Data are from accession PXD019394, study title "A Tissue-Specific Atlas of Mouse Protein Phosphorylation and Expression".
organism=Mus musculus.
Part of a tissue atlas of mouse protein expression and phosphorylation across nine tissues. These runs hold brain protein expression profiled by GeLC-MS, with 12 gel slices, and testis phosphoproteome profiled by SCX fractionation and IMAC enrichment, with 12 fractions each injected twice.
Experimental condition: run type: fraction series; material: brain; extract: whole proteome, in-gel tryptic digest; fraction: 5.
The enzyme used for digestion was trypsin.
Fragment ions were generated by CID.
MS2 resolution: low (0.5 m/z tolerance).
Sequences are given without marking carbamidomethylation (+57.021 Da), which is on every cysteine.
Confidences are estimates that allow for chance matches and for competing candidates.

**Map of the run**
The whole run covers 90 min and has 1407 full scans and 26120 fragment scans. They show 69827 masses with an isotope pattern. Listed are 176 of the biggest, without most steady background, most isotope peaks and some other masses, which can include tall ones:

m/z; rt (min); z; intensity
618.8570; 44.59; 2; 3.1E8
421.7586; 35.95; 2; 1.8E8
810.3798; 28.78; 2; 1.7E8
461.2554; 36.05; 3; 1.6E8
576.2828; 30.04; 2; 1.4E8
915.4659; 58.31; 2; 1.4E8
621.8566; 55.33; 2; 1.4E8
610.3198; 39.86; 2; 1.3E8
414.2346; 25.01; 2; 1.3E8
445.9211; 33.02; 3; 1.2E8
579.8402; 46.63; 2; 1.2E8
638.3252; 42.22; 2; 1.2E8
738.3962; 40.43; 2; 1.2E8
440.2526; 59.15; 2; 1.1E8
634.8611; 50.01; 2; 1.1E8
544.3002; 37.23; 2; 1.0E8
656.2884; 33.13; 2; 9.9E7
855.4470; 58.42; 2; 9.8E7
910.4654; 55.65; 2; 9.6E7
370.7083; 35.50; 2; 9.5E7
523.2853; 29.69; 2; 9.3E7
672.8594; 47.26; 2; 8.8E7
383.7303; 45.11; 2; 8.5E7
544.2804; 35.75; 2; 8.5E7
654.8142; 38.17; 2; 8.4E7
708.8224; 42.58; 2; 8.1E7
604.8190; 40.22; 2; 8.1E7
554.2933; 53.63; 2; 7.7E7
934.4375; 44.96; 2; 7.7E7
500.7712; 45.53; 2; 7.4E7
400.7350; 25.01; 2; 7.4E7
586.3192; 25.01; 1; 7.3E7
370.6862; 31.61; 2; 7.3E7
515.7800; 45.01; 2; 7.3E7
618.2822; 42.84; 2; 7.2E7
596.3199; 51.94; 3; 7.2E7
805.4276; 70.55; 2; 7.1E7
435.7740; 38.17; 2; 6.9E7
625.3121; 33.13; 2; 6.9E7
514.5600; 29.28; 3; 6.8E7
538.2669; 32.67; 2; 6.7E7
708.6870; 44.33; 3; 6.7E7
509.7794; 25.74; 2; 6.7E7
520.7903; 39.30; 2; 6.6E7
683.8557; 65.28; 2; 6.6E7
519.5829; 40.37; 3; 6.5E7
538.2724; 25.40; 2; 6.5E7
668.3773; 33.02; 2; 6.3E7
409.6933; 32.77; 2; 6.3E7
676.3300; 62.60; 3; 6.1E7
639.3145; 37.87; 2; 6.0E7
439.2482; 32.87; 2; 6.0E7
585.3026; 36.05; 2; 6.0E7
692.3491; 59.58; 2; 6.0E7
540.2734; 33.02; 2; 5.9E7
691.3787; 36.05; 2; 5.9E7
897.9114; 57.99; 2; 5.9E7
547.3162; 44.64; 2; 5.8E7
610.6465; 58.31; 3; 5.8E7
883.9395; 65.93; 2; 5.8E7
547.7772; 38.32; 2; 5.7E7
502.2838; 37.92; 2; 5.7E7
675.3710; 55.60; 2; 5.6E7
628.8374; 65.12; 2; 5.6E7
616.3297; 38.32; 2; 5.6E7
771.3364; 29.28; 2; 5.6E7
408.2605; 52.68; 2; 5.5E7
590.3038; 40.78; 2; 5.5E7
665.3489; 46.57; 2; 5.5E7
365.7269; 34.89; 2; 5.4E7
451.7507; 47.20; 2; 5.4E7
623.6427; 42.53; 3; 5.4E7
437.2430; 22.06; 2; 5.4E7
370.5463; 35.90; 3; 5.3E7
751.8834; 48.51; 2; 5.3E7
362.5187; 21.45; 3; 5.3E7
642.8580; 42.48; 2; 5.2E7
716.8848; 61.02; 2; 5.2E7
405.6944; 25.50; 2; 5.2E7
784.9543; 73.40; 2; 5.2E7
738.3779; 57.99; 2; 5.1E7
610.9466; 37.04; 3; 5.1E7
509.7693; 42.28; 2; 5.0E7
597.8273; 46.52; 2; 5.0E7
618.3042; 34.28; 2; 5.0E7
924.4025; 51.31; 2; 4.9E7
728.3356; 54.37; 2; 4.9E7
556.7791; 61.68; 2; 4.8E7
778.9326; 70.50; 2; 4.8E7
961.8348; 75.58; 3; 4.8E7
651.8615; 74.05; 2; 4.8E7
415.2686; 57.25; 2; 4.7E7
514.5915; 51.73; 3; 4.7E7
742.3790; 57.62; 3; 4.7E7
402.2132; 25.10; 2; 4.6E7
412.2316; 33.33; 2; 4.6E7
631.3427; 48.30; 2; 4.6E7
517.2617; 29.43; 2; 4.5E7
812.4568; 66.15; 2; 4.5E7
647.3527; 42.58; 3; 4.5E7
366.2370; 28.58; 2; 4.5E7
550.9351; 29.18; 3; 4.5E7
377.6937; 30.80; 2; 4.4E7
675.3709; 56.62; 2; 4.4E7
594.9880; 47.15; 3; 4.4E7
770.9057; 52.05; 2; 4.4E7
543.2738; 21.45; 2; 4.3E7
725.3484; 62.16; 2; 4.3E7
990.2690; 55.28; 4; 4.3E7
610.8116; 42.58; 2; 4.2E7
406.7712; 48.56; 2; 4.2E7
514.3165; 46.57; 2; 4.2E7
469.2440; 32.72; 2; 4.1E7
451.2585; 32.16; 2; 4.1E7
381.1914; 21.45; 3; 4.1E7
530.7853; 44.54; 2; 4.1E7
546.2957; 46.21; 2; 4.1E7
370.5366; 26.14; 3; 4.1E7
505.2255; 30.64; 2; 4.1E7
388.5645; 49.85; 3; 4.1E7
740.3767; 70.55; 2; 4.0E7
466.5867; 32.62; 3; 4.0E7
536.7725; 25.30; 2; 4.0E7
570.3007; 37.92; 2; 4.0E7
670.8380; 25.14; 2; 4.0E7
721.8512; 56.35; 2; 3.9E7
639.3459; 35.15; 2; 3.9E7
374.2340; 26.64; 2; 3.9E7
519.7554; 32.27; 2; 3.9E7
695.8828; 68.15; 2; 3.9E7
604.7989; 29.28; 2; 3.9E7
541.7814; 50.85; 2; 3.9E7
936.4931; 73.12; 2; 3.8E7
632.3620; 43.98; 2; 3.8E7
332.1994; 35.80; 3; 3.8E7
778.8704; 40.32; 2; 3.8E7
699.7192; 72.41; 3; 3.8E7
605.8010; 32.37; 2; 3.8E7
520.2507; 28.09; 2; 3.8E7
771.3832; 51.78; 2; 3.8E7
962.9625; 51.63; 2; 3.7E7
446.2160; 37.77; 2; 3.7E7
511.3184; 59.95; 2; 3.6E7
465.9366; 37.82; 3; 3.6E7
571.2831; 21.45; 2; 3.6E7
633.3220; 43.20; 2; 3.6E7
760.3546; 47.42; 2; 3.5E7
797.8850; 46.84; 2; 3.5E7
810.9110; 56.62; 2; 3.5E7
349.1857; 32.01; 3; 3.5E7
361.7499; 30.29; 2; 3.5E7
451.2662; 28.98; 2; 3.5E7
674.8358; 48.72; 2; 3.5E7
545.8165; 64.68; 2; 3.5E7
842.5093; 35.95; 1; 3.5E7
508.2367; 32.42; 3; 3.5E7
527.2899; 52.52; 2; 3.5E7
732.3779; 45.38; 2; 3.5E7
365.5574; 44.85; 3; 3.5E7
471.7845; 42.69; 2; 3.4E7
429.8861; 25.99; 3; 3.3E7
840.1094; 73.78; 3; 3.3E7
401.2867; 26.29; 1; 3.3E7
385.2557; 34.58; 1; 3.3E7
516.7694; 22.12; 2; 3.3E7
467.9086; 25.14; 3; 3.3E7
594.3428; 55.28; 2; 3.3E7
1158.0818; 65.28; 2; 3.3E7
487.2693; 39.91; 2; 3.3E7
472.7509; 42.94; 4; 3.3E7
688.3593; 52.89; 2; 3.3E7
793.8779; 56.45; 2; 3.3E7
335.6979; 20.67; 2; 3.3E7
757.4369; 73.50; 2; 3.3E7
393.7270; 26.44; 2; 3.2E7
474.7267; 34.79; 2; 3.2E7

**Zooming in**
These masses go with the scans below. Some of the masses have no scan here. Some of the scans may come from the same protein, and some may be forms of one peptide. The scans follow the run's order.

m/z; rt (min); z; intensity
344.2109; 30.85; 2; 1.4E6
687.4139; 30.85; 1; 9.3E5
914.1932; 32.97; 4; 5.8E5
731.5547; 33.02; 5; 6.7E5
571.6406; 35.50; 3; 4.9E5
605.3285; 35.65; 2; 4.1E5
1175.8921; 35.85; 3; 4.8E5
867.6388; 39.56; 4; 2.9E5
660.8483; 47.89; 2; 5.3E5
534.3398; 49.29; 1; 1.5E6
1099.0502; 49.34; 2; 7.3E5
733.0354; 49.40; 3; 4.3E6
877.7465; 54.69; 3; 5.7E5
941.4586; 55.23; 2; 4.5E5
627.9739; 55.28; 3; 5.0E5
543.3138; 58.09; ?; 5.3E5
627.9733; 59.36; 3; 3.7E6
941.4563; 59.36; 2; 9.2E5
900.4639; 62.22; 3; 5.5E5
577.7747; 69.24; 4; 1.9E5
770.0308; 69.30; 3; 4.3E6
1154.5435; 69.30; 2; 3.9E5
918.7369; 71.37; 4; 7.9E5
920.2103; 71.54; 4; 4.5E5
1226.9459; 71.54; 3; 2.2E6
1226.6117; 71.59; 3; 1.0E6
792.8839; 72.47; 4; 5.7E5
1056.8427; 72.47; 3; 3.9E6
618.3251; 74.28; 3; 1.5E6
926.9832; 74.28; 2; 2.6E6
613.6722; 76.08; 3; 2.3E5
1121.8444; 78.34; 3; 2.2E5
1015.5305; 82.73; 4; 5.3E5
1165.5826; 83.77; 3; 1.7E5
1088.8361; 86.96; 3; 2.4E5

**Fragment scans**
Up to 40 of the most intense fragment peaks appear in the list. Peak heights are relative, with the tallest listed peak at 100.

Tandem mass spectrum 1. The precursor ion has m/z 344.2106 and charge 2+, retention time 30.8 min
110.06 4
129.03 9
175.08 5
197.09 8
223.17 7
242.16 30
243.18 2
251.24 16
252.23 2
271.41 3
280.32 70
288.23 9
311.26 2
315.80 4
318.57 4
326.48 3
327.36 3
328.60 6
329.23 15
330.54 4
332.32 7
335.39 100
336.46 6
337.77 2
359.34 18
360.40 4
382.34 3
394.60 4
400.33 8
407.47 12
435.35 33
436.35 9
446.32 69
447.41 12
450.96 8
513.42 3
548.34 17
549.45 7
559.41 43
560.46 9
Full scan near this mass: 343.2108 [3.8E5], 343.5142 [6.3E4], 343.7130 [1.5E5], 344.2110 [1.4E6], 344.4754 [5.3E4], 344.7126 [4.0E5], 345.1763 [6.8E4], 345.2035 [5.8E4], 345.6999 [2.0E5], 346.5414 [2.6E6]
Putative IDs:
  GALSALR (confidence 99%)
Protein: Hepatocyte growth factor-regulated tyrosine kinase substrate (Hgs, Q99LI8)
Ions assigned:
129.03,b2+
175.08,y1+
242.16,b3+
280.32,y5++
288.23,y2+
311.26,b4-H2O+
315.80,y6++
329.23,b4+
335.39,parent-H2O++
359.34,y3+
360.40,y3+ isotope
382.34,b5-H2O+
400.33,b5+
446.32,y4+
447.41,y4+ isotope
513.42,b6+
559.41,y5+
560.46,y5+ isotope

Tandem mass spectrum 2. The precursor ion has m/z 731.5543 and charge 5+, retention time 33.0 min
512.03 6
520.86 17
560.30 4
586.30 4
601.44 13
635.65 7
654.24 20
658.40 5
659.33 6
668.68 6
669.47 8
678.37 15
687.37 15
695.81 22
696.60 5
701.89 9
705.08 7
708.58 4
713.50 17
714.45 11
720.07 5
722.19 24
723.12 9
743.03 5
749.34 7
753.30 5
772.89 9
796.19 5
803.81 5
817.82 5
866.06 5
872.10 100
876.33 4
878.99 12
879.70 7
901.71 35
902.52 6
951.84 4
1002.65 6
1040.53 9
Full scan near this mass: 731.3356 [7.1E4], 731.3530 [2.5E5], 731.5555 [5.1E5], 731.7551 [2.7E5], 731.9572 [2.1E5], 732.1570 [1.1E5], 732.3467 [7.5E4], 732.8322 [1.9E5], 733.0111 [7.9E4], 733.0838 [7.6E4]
Putative IDs:
  KAQEETPQQPEAAAAVTTPVTPAGHSHPETNSNEK with an M+1 precursor (confidence 30%)
  KAQEETPQQPEAAAAVTTPVTPAGHSHPETNSN[Deamidated]EK (confidence 25%)
  KAQEETPQQPEAAAAVTTPVTPAGHSHPETN[Deamidated]SNEK (confidence 25%)
Protein: Band 4.1-like protein 1 (Epb41l1, Q9Z2H5), if the peptide is right
Ions assigned, assuming the first:
520.86,b9++
586.30,b5+
601.44,y17+++
687.37,b6+
701.89,y20+++
772.89,y23+++
872.10,y26+++
901.71,y17++
1002.65,y19++
1040.53,b9+

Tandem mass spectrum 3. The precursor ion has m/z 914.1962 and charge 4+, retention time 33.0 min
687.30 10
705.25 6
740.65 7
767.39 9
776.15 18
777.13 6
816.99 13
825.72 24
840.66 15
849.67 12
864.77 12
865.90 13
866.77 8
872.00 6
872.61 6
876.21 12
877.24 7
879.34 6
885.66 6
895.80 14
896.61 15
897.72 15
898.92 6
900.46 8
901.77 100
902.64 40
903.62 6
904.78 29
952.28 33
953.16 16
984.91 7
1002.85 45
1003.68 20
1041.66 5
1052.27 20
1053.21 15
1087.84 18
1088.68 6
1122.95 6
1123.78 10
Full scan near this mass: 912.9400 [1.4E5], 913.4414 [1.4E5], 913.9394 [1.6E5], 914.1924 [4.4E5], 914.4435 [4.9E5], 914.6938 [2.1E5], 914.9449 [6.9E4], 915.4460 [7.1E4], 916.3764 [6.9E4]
Putative IDs:
  KAQEETPQQPEAAAAVTTPVTPAGHSHPETNSNEK with an M+1 precursor (confidence 45%)
  KAQEETPQQPEAAAAVTTPVTPAGHSHPETNSN[Deamidated]EK (confidence 10%)
  KAQEETPQQPEAAAAVTTPVTPAGHSHPETN[Deamidated]SNEK (confidence 10%)
  KAQEETPQ[Deamidated]QPEAAAAVTTPVTPAGHSHPETNSNEK (confidence 5%)
Protein: Band 4.1-like protein 1 (Epb41l1, Q9Z2H5), if the peptide is right
Ions assigned, assuming the first:
687.30,b6+
776.15,b15++
825.72,b16++
876.21,b17++
900.46,y8-H2O+
901.77,y17++
952.28,y18++
1002.85,y19++
1052.27,y20++
1087.84,y21++
1122.95,y22++
1123.78,b22++

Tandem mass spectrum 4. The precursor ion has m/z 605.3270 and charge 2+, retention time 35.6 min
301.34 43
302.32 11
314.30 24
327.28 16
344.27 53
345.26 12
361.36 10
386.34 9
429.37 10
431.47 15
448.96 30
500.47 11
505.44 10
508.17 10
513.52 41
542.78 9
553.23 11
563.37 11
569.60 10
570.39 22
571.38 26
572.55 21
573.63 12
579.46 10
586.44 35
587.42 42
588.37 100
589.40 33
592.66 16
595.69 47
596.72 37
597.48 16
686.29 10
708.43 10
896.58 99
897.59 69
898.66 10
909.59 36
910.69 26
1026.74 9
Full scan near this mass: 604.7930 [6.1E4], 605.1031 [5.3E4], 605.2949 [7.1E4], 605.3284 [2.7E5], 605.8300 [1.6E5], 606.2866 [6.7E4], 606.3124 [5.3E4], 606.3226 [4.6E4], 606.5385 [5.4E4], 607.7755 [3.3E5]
Putative IDs:
  LAEPLDAAQPGK (confidence 99%)
Protein: Cytoplasmic aconitate hydratase (Aco1, P28271)
Ions assigned:
301.34,y3+
314.30,b3+
429.37,y4+
448.96,y9++
500.47,y5+
513.52,y10++
571.38,y6+
896.58,y9+
897.59,y9+ isotope
909.59,b9+
910.69,b9+ isotope

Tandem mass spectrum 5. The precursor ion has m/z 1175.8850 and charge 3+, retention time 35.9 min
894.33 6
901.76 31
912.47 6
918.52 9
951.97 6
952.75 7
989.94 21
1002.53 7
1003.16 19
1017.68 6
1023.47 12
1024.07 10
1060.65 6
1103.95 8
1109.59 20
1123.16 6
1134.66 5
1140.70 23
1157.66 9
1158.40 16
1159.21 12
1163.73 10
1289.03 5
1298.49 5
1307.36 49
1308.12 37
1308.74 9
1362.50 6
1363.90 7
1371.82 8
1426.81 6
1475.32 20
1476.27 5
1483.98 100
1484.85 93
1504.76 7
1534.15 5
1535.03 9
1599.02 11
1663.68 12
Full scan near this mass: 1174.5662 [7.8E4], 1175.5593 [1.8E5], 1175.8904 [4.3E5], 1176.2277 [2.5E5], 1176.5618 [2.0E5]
Putative IDs:
  AQEETPQQPEAAAAVTTPVTPAGHSHPETNSNEK with an M+1 precursor (confidence 50%)
  AQEETPQQ[Deamidated]PEAAAAVTTPVTPAGHSHPETNSNEK (confidence 10%)
Protein: Band 4.1-like protein 1 (Epb41l1, Q9Z2H5), if the peptide is right
Ions assigned, assuming the first:
894.33,b8-H2O+
901.76,y17++
912.47,b8+
918.52,y8+
1023.47,y30+++
1109.59,y32+++
1123.16,y22++
1158.40,y23++
1307.36,y26++
1483.98,y29++
1534.15,y30++
1599.02,y31++
1663.68,y32++

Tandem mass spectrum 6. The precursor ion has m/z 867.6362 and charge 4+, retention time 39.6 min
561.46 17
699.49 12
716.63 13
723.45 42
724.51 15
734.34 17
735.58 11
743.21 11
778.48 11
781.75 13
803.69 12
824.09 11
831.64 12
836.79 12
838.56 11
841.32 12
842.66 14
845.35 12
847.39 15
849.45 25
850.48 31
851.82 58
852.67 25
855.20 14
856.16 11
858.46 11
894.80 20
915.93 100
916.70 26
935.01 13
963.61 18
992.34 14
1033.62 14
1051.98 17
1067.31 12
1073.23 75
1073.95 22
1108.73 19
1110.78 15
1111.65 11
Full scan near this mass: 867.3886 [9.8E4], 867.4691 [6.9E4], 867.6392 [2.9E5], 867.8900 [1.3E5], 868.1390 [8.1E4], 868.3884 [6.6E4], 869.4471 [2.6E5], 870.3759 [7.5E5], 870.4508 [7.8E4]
Putative IDs:
  HLTQQDTRPAEQ[Deamidated]SLDM[Oxidation]DDKDYSEADGLSER (confidence 10%)
  HLTQQ[Deamidated]DTRPAEQSLDM[Oxidation]DDKDYSEADGLSER (confidence 10%)
  HLTQ[Deamidated]QDTRPAEQSLDM[Oxidation]DDKDYSEADGLSER (confidence 10%)
  HLTQQDTRPAEQSLDM[Oxidation]DDKDYSEADGLSER with an M+1 precursor (confidence 5%)
Protein: Band 4.1-like protein 1 (Epb41l1, Q9Z2H5), if the peptide is right
Ions assigned, assuming the first:
561.46,y5+
723.45,b6+
724.51,b6+ isotope
743.21,y13++ or b19+++
915.93,y24+++
935.01,b16++
963.61,y9+
1073.23,y28+++

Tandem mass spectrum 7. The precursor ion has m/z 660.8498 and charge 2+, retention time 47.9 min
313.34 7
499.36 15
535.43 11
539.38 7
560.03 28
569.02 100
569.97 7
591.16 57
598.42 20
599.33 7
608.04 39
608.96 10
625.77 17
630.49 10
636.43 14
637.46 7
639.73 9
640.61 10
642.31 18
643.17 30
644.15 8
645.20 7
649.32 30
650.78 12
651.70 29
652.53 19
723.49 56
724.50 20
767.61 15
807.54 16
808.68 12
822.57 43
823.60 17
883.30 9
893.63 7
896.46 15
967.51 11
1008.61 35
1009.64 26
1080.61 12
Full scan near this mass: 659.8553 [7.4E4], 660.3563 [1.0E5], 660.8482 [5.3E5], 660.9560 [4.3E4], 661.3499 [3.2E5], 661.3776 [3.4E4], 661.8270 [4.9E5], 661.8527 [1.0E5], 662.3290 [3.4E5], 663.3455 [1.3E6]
Putative IDs:
  ALQN[Deamidated]AVSTFVNR (confidence 98%)
Protein: Hepatocyte growth factor-regulated tyrosine kinase substrate (Hgs, Q99LI8)
Ions assigned:
313.34,b3+
499.36,b5+
535.43,y4+
560.03,y10-H2O++
569.02,y10++
598.42,b6+
599.33,b6+ isotope
636.43,y5+
637.46,y5+ isotope
723.49,y6+
724.50,y6+ isotope
822.57,y7+
823.60,y7+ isotope
893.63,y8+
1008.61,y9+
1009.64,y9+ isotope

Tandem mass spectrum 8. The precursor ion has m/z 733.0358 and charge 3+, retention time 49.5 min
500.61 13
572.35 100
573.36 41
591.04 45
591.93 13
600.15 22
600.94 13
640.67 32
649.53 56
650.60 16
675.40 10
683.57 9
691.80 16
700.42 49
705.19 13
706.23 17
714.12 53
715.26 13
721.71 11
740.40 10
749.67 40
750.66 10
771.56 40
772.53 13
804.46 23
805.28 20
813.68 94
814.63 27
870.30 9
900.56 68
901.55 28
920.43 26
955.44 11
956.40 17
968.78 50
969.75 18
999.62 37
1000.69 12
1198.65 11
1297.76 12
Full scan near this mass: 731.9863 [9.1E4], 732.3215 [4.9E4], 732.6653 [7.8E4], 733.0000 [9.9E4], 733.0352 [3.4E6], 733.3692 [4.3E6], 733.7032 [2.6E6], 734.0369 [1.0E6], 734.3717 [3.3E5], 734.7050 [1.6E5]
Putative IDs:
  SSLATMAHAQSLVEAQPNVDK (confidence 99%)
Protein: 2-oxoglutarate dehydrogenase complex component E1 (Ogdh, Q60597)
Ions assigned:
572.35,y5+
573.36,y5+ isotope
591.04,b12-H2O++
600.15,b12++ or y11++
649.53,b13++
675.40,y19+++
700.42,y6+
714.12,b14++
740.40,b15-H2O++
749.67,b15++
771.56,y7+
772.53,y7+ isotope
813.68,b16++
900.56,y8+
901.55,y8+ isotope
920.43,y17++
955.44,y18++
968.78,b19++
999.62,y9+
1000.69,y9+ isotope
1198.65,b12+
1297.76,b13+

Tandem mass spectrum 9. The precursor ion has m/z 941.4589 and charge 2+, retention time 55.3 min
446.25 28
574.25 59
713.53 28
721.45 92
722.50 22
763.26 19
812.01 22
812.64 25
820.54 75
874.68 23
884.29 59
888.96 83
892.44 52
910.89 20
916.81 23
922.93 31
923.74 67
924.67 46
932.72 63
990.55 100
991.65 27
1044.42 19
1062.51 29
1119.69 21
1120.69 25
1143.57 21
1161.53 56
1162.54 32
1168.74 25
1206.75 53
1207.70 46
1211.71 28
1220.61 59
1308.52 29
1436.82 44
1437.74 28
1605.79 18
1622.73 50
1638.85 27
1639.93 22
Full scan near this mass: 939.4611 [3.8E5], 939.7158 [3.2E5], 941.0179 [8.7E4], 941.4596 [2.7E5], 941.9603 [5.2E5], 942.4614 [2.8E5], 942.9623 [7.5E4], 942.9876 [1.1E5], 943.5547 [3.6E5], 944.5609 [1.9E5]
Putative IDs:
  DKSDSETEGLVFAQDLK (confidence 99%)
Protein: Band 4.1-like protein 1 (Epb41l1, Q9Z2H5)
Ions assigned:
446.25,b4+
574.25,y5+
721.45,y6+
722.50,y6+ isotope
763.26,b7+
812.01,b15++
820.54,y7+
884.29,y16++
892.44,b8+
932.72,parent-H2O++
990.55,y9+
991.65,y9+ isotope
1044.42,b10-H2O+
1062.51,b10+
1119.69,y10+
1143.57,b11-H2O+
1161.53,b11+
1162.54,b11+ isotope
1220.61,y11+
1308.52,b12+
1436.82,y13+
1437.74,y13+ isotope
1605.79,b15-NH3+
1622.73,b15+
1638.85,y15+
1639.93,y15+ isotope

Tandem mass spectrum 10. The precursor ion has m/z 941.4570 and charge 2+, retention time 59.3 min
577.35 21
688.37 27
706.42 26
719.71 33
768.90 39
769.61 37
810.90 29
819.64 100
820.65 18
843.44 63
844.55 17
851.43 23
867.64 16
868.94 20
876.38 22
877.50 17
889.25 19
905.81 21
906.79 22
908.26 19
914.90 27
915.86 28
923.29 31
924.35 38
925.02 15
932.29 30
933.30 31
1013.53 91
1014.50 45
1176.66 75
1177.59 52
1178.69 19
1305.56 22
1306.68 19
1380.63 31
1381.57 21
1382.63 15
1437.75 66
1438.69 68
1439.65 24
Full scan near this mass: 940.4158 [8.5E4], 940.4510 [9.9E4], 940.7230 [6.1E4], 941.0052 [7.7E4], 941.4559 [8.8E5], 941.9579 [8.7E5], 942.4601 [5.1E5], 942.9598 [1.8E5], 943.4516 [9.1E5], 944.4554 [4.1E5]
Putative IDs:
  MLTVGGFYGLHESDLDK (confidence 99%)
Protein: a variant or close relative of 2-oxoglutarate dehydrogenase complex component E1 (Ogdh, Q60597)
Ions assigned:
577.35,y5+
688.37,b7-H2O+ or y6-H2O+
706.42,y6+ or b7+
719.71,y13++
768.90,y14++
819.64,y15++
843.44,y7+
844.55,y7+ isotope
851.43,b8-H2O+
1013.53,y9+
1014.50,y9+ isotope
1176.66,y10+ or b11+
1380.63,y12+
1381.57,y12+ isotope
1437.75,y13+
1438.69,y13+ isotope

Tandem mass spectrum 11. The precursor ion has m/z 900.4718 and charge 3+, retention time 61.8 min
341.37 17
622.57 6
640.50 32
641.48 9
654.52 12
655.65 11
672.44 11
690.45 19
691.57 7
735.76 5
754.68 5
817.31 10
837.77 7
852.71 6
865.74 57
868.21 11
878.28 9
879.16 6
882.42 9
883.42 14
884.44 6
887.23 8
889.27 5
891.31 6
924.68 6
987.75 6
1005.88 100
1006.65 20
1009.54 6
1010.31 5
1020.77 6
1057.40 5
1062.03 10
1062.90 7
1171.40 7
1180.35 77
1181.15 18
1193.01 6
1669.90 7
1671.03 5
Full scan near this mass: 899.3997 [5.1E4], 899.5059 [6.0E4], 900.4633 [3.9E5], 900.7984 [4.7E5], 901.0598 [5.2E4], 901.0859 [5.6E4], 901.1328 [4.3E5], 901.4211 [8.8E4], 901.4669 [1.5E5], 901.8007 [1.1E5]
Putative IDs:
  ASSTTELPPEYLTSPLSQQSQLPPK (confidence 60%)
Protein: Hepatocyte growth factor-regulated tyrosine kinase substrate (Hgs, Q99LI8), if the peptide is right
Ions assigned:
341.37,y3+
672.44,b7-H2O+
690.45,b7+
691.57,b7+ isotope
1005.88,y18++
1062.03,y19++
1180.35,b22++

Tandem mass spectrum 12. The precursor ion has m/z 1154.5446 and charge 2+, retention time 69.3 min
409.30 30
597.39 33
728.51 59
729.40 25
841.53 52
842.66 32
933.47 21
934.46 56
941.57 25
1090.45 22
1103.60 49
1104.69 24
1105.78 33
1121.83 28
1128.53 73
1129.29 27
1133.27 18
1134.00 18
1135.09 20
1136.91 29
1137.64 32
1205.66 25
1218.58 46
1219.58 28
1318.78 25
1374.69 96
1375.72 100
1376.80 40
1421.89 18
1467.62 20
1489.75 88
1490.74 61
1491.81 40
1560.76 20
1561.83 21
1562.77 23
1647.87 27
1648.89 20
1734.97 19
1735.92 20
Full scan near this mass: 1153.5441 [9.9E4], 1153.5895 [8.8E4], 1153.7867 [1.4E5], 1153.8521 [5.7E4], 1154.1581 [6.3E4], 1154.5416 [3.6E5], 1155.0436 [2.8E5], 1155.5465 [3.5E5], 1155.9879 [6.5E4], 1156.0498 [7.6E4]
Putative IDs:
  TIIDMSSAN[Deamidated]GVDYVIMGMPHR (confidence 99%)
Protein: 2-oxoglutarate dehydrogenase complex component E1 (Ogdh, Q60597)
Ions assigned:
409.30,y3+
597.39,y5+
728.51,y6+
729.40,y6+ isotope
841.53,y7+
842.66,y7+ isotope
933.47,y17++
934.46,b9+
1090.45,b11+
1103.60,y9+
1104.69,y9+ isotope
1205.66,b12+
1218.58,y10+
1219.58,y10+ isotope
1374.69,y12+
1375.72,y12+ isotope
1467.62,b14+
1489.75,y13+
1490.74,y13+ isotope
1560.76,y14+
1561.83,y14+ isotope
1562.77,b15-H2O+
1647.87,y15+
1648.89,y15+ isotope
1734.97,y16+
1735.92,y16+ isotope

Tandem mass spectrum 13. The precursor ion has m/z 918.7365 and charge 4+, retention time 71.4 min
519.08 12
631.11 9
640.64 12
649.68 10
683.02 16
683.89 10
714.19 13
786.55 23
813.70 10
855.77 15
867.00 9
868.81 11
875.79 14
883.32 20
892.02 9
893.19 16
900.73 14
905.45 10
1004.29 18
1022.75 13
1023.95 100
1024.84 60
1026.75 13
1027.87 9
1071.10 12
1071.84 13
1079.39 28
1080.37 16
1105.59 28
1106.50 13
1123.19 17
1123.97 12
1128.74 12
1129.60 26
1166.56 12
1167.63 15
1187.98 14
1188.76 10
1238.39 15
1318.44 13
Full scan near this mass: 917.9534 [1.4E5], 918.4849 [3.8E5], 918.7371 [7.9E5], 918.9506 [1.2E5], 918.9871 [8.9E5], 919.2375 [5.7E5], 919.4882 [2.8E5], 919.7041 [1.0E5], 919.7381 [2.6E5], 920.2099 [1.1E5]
Putative IDs:
  SSLATMAHAQSLVEAQPNVDKLVEDHLAVQSLIR with an M+1 precursor (confidence 65%)
  SSLATMAHAQSLVEAQPN[Deamidated]VDKLVEDHLAVQSLIR (confidence 10%)
  SSLATMAHAQ[Deamidated]SLVEAQPNVDKLVEDHLAVQSLIR (confidence 5%)
Protein: 2-oxoglutarate dehydrogenase complex component E1 (Ogdh, Q60597)
Ions assigned, assuming the first:
519.08,y9++
649.68,b13++
683.02,y18+++
714.19,b14++
786.55,y7+
813.70,b16++
892.02,y24+++
1023.95,y18++
1123.19,y20++
1128.74,b32+++ or y31+++
1166.56,y32+++ or b33+++
1187.98,y21++
1318.44,b25++

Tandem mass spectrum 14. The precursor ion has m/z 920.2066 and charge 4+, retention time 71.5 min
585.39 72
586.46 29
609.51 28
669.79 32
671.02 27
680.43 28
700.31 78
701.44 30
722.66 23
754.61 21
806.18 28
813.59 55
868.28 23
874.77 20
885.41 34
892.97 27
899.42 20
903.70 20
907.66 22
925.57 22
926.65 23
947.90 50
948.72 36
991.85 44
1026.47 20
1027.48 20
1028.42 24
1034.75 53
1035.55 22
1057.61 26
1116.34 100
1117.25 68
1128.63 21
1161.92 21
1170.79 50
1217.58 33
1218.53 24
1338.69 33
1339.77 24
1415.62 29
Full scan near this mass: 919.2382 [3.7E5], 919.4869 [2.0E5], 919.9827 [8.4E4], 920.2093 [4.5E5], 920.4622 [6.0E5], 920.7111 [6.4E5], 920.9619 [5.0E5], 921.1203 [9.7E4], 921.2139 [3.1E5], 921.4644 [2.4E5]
Putative IDs:
  AEPTPLASSAPPAGSLYSSPVNSSAPLAEDIDPELAR (confidence 90%)
Protein: Hepatocyte growth factor-regulated tyrosine kinase substrate (Hgs, Q99LI8)
Ions assigned:
585.39,y5+
586.46,y5+ isotope
609.51,b6+
680.43,b7+
700.31,y6+
701.44,y6+ isotope
806.18,b17++
813.59,y7+
892.97,b19++
907.66,b10-H2O+
925.57,b10+
947.90,y18++
1034.75,y20++
1057.61,y9+
1116.34,y21++
1128.63,y10+
1161.92,b25-H2O++
1170.79,b25++
1338.69,y12+
1339.77,y12+ isotope

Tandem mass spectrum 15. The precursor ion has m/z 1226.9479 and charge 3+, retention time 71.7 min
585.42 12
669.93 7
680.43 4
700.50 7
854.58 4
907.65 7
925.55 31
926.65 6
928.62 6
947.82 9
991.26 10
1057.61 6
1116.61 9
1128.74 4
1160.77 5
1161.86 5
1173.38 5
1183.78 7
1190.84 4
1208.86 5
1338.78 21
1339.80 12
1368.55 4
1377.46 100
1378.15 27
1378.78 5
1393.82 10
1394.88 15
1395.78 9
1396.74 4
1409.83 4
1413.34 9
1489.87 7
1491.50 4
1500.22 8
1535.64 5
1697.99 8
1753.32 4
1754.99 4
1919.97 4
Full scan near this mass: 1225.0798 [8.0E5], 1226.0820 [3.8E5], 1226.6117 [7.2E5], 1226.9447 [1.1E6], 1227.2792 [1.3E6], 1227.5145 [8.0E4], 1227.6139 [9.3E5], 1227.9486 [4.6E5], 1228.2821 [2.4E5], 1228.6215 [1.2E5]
Against scan 14, this peptide measures about 1.02 Da heavier. Shared peaks include scan 14's b10+, y5+, y6+, y9+, y10+, y12+, y18++ and y21++.
Putative IDs:
  AEPTPLASSAPPAGSLYSSPVN[Deamidated]SSAPLAEDIDPELAR (confidence 70%)
  AEPTPLASSAPPAGSLYSSPVNSSAPLAEDIDPELAR with an M+1 precursor (confidence 10%)
The extra dalton could be deamidation or an isotope peak.
Protein: Hepatocyte growth factor-regulated tyrosine kinase substrate (Hgs, Q99LI8), if the peptide is right
Ions assigned, assuming the first:
585.42,y5+
669.93,y12++
680.43,b7+
700.50,y6+
854.58,b9+
907.65,b10-H2O+
925.55,b10+
926.65,b10+ isotope
928.62,y8+
947.82,y18++
991.26,b21++
1057.61,y9+
1116.61,y21++
1128.74,y10+
1173.38,y22++
1190.84,b13+
1338.78,y12+
1339.80,y12+ isotope
1377.46,y27++
1409.83,y13+
1413.34,y28++
1491.50,y30-H2O++
1500.22,y30++
1697.99,b18+

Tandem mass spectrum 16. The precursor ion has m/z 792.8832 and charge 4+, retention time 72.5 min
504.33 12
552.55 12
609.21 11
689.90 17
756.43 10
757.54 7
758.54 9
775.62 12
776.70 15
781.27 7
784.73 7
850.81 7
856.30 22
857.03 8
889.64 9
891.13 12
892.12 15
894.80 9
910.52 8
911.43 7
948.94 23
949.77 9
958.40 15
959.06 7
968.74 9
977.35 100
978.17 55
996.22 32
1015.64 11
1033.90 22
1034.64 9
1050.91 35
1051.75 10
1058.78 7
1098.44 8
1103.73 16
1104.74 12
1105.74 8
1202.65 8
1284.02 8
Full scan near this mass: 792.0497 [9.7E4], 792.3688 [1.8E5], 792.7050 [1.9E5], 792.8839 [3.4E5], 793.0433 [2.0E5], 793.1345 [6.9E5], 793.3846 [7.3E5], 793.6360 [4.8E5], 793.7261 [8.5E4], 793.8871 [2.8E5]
Putative IDs:
  ALLGSYAVQAELGDYDAEEHVGNYVSELR (confidence 90%)
Protein: Band 4.1-like protein 1 (Epb41l1, Q9Z2H5)
Ions assigned:
504.33,y4+
552.55,b11++
756.43,y20+++
775.62,b8+
776.70,b15++
891.13,y15++
977.35,y17++
1033.90,y18++
1098.44,y19++
1103.73,b11+
1104.74,b11+ isotope
1284.02,b24++

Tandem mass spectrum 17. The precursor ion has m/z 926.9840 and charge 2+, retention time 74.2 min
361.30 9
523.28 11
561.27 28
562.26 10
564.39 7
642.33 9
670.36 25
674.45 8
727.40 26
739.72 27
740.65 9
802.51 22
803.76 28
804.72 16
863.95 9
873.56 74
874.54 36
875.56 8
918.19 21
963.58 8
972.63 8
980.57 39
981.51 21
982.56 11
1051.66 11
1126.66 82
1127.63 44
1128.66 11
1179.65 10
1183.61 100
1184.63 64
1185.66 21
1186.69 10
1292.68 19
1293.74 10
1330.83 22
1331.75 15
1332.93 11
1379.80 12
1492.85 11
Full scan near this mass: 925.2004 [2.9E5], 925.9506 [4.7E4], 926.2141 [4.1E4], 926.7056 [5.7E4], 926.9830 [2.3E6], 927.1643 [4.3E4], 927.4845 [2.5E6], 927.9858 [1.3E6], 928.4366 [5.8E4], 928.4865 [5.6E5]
Putative IDs:
  FVEFFGPGVAQLSIADR (confidence 99%)
Protein: Cytoplasmic aconitate hydratase (Aco1, P28271)
Ions assigned:
361.30,y3+
523.28,b4+
561.27,y5+
562.26,y5+ isotope
642.33,a5+
670.36,b5+
674.45,y6+
727.40,b6+
739.72,y14++
802.51,y7+
873.56,y8+
874.54,y8+ isotope
918.19,parent-H2O++
972.63,y9+
980.57,b9+
981.51,b9+ isotope
1051.66,b10+
1126.66,y11+
1127.63,y11+ isotope
1179.65,b11+
1183.61,y12+
1184.63,y12+ isotope
1292.68,b12+
1293.74,b12+ isotope
1330.83,y13+
1331.75,y13+ isotope
1379.80,b13+
1492.85,b14+

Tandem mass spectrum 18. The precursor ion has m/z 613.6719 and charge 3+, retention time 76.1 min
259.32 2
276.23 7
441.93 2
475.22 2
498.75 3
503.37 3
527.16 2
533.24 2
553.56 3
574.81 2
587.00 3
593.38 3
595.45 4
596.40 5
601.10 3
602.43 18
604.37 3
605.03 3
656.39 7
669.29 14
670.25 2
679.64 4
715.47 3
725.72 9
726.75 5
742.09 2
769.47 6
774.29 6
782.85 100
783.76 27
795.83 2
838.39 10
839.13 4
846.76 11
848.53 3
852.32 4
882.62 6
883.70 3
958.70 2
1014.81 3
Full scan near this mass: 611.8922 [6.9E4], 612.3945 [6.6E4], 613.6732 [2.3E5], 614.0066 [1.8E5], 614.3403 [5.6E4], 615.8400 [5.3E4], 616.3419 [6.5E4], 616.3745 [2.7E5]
Putative IDs:
  FQNIVIEILIENHEK (confidence 99%)
Protein: Rho GTPase-activating protein 26 (Arhgap26, Q6ZQ82)
Ions assigned:
441.93,y7++
503.37,b4+
602.43,b5+
656.39,y5+
669.29,y11++
715.47,b6+
725.72,y12++
769.47,y6+
782.85,y13++ or b13++
846.76,y14++
882.62,y7+
883.70,y7+ isotope

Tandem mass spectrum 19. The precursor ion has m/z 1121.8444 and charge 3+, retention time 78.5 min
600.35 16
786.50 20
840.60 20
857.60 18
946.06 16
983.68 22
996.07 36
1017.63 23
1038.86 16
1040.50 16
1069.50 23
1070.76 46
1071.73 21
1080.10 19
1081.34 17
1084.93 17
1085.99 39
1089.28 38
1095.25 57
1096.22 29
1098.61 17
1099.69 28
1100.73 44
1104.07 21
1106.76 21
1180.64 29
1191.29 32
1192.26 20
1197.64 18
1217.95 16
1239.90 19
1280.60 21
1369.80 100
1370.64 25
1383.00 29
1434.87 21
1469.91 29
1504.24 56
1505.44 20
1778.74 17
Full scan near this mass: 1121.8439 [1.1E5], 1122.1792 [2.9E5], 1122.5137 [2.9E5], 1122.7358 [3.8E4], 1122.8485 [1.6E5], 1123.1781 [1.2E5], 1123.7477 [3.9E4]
Putative IDs:
  SAPVAAEPFLSGTSSNYVEEM[Oxidation]YCAWLENPK (confidence 90%)
Protein: 2-oxoglutarate dehydrogenase complex component E1 (Ogdh, Q60597)
Ions assigned:
600.35,y5+
786.50,y6+
840.60,b17++ or y7-NH3+
857.60,y7+
983.68,b10+
1017.63,y8+
1070.76,b11+
1071.73,b11+ isotope
1099.69,a12+
1180.64,y9+
1191.29,y20++
1280.60,b24-H2O++
1369.80,y23++
1383.00,b25++
1469.91,y25++
1778.74,b18+

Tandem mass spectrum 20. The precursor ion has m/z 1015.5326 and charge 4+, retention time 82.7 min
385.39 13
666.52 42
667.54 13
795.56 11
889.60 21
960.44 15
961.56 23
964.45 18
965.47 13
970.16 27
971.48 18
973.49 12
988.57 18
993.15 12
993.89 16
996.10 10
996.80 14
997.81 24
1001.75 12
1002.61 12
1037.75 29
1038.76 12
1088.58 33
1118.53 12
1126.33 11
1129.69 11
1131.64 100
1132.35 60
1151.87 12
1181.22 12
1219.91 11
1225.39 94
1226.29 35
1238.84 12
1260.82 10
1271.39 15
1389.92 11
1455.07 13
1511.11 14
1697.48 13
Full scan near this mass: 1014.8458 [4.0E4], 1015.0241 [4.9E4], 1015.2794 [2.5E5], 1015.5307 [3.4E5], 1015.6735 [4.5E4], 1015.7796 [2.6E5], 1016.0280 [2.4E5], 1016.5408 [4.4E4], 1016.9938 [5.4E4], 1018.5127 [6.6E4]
Putative IDs:
  MLTVGGFYGLHESDLDKVFHLPTTTFIGGQEPALPLR with an M+2 precursor (confidence 85%)
Protein: a variant or close relative of 2-oxoglutarate dehydrogenase complex component E1 (Ogdh, Q60597)
Ions assigned:
385.39,y3+
666.52,y6+
667.54,y6+ isotope
795.56,y7+
889.60,y24+++
961.56,y26+++
970.16,b26+++
1037.75,y10+
1038.76,y10+ isotope
1088.58,b30+++
1131.64,b31+++
1225.39,b34+++
1511.11,b27++

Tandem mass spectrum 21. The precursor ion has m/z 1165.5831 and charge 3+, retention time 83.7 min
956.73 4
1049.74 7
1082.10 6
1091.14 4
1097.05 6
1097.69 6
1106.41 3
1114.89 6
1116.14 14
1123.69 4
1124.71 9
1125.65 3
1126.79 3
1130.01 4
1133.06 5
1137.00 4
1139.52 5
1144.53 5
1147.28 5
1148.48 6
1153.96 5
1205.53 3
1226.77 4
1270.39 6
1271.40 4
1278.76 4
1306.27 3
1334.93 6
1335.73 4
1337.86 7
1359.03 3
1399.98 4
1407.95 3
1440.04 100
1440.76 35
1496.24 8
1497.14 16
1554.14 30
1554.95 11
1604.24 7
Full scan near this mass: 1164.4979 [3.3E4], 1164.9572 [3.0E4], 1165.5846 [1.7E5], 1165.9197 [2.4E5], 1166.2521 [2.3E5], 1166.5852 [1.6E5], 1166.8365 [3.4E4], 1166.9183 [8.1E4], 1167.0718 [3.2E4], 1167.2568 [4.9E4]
Putative IDs:
  TSTVDLPIESQLLWQLDREM[Oxidation]LGLYTENEGK (confidence 90%)
Protein: Heat shock 70 kDa protein 4 (Hspa4, Q571M2)
Ions assigned:
1049.74,y17++
1123.69,y10+
1226.77,y20++
1440.04,y24++
1496.24,y25++
1554.14,y26++

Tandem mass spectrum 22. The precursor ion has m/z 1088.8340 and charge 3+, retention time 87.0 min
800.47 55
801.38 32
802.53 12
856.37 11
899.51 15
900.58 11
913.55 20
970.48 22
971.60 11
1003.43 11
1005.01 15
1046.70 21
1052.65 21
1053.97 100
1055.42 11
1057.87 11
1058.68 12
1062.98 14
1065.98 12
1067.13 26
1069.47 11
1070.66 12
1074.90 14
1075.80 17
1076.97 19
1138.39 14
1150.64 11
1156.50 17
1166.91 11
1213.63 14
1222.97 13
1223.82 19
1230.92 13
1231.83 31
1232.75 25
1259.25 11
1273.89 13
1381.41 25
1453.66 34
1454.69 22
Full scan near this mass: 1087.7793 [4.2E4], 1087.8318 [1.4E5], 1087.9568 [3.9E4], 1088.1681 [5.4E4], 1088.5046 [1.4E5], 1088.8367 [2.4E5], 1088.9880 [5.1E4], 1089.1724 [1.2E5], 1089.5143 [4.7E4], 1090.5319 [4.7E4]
Putative IDs:
  WIGQPPGLSDVLAGLELEDECAGCTDGTFR with an M+1 precursor (confidence 45%)
  WIGQ[Deamidated]PPGLSDVLAGLELEDECAGCTDGTFR (confidence 5%)
The extra dalton could be deamidation or an isotope peak.
Protein: Ubiquitin carboxyl-terminal hydrolase CYLD (Cyld, Q80TQ2), if the peptide is right
Ions assigned, assuming the first:
856.37,y7+
913.55,y8+
1057.87,y19++
1150.64,b11+

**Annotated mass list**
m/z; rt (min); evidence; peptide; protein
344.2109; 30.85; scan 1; GALSALR; Hgs
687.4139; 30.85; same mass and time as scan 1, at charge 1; GALSALR; Hgs
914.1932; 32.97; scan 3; KAQEETPQQPEAAAAVTTPVTPAGHSHPETNSNEK with an M+1 precursor (only a guess); Epb41l1, if the peptide is right
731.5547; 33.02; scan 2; KAQEETPQQPEAAAAVTTPVTPAGHSHPETNSNEK with an M+1 precursor (only a guess); Epb41l1, if the peptide is right
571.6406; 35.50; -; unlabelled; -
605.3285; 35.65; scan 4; LAEPLDAAQPGK; Aco1
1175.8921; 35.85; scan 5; AQEETPQQPEAAAAVTTPVTPAGHSHPETNSNEK with an M+1 precursor (only a guess); Epb41l1, if the peptide is right
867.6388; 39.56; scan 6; HLTQQDTRPAEQ[Deamidated]SLDM[Oxidation]DDKDYSEADGLSER (only a guess); Epb41l1, if the peptide is right
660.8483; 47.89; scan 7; ALQN[Deamidated]AVSTFVNR; Hgs
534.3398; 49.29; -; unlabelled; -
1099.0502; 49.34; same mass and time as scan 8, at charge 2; SSLATMAHAQSLVEAQPNVDK; Ogdh
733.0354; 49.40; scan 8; SSLATMAHAQSLVEAQPNVDK; Ogdh
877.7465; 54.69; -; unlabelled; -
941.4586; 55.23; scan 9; DKSDSETEGLVFAQDLK; Epb41l1
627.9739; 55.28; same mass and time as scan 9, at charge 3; DKSDSETEGLVFAQDLK; Epb41l1
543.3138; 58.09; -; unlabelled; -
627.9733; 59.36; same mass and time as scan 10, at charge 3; MLTVGGFYGLHESDLDK; a variant or close relative of Ogdh
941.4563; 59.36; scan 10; MLTVGGFYGLHESDLDK; a variant or close relative of Ogdh
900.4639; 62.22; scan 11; ASSTTELPPEYLTSPLSQQSQLPPK (uncertain); Hgs, if the peptide is right
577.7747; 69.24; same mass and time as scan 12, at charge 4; TIIDMSSAN[Deamidated]GVDYVIMGMPHR; Ogdh
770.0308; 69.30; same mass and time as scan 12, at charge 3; TIIDMSSAN[Deamidated]GVDYVIMGMPHR; Ogdh
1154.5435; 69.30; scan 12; TIIDMSSAN[Deamidated]GVDYVIMGMPHR; Ogdh
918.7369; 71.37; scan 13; SSLATMAHAQSLVEAQPNVDKLVEDHLAVQSLIR with an M+1 precursor (modification uncertain); Ogdh
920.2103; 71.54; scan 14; AEPTPLASSAPPAGSLYSSPVNSSAPLAEDIDPELAR; Hgs
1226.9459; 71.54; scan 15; AEPTPLASSAPPAGSLYSSPVN[Deamidated]SSAPLAEDIDPELAR (uncertain); Hgs, if the peptide is right
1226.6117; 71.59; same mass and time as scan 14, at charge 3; AEPTPLASSAPPAGSLYSSPVNSSAPLAEDIDPELAR; Hgs
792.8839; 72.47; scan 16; ALLGSYAVQAELGDYDAEEHVGNYVSELR; Epb41l1
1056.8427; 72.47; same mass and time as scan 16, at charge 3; ALLGSYAVQAELGDYDAEEHVGNYVSELR; Epb41l1
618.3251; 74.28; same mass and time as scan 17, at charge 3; FVEFFGPGVAQLSIADR; Aco1
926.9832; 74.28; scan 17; FVEFFGPGVAQLSIADR; Aco1
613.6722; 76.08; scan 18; FQNIVIEILIENHEK; Arhgap26
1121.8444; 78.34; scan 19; SAPVAAEPFLSGTSSNYVEEM[Oxidation]YCAWLENPK; Ogdh
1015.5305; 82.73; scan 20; MLTVGGFYGLHESDLDKVFHLPTTTFIGGQEPALPLR with an M+2 precursor; a variant or close relative of Ogdh
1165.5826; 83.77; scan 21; TSTVDLPIESQLLWQLDREM[Oxidation]LGLYTENEGK; Hspa4
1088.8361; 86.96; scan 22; WIGQPPGLSDVLAGLELEDECAGCTDGTFR with an M+1 precursor (only a guess); Cyld, if the peptide is right

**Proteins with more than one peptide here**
- Scans 1, 7 and 14: 3 peptides of Hepatocyte growth factor-regulated tyrosine kinase substrate (Hgs, Q99LI8). These scans cover residues 292-328, 409-420 and 480-486 of its 775 residues. Scans 11 and 15 may belong here too.
- Scans 4 and 17: 2 peptides of Cytoplasmic aconitate hydratase (Aco1, P28271). These scans cover residues 8-19 and 277-293 of its 889 residues.
- Scans 8, 10, 12, 13, 19 and 20: 6 peptides of 2-oxoglutarate dehydrogenase complex component E1 (Ogdh, Q60597) or of its close relatives.
- Scans 9 and 16: 2 peptides of Band 4.1-like protein 1 (Epb41l1, Q9Z2H5). These scans cover residues 213-241 and 646-662 of its 879 residues. Scans 2, 3, 5 and 6 may belong here too.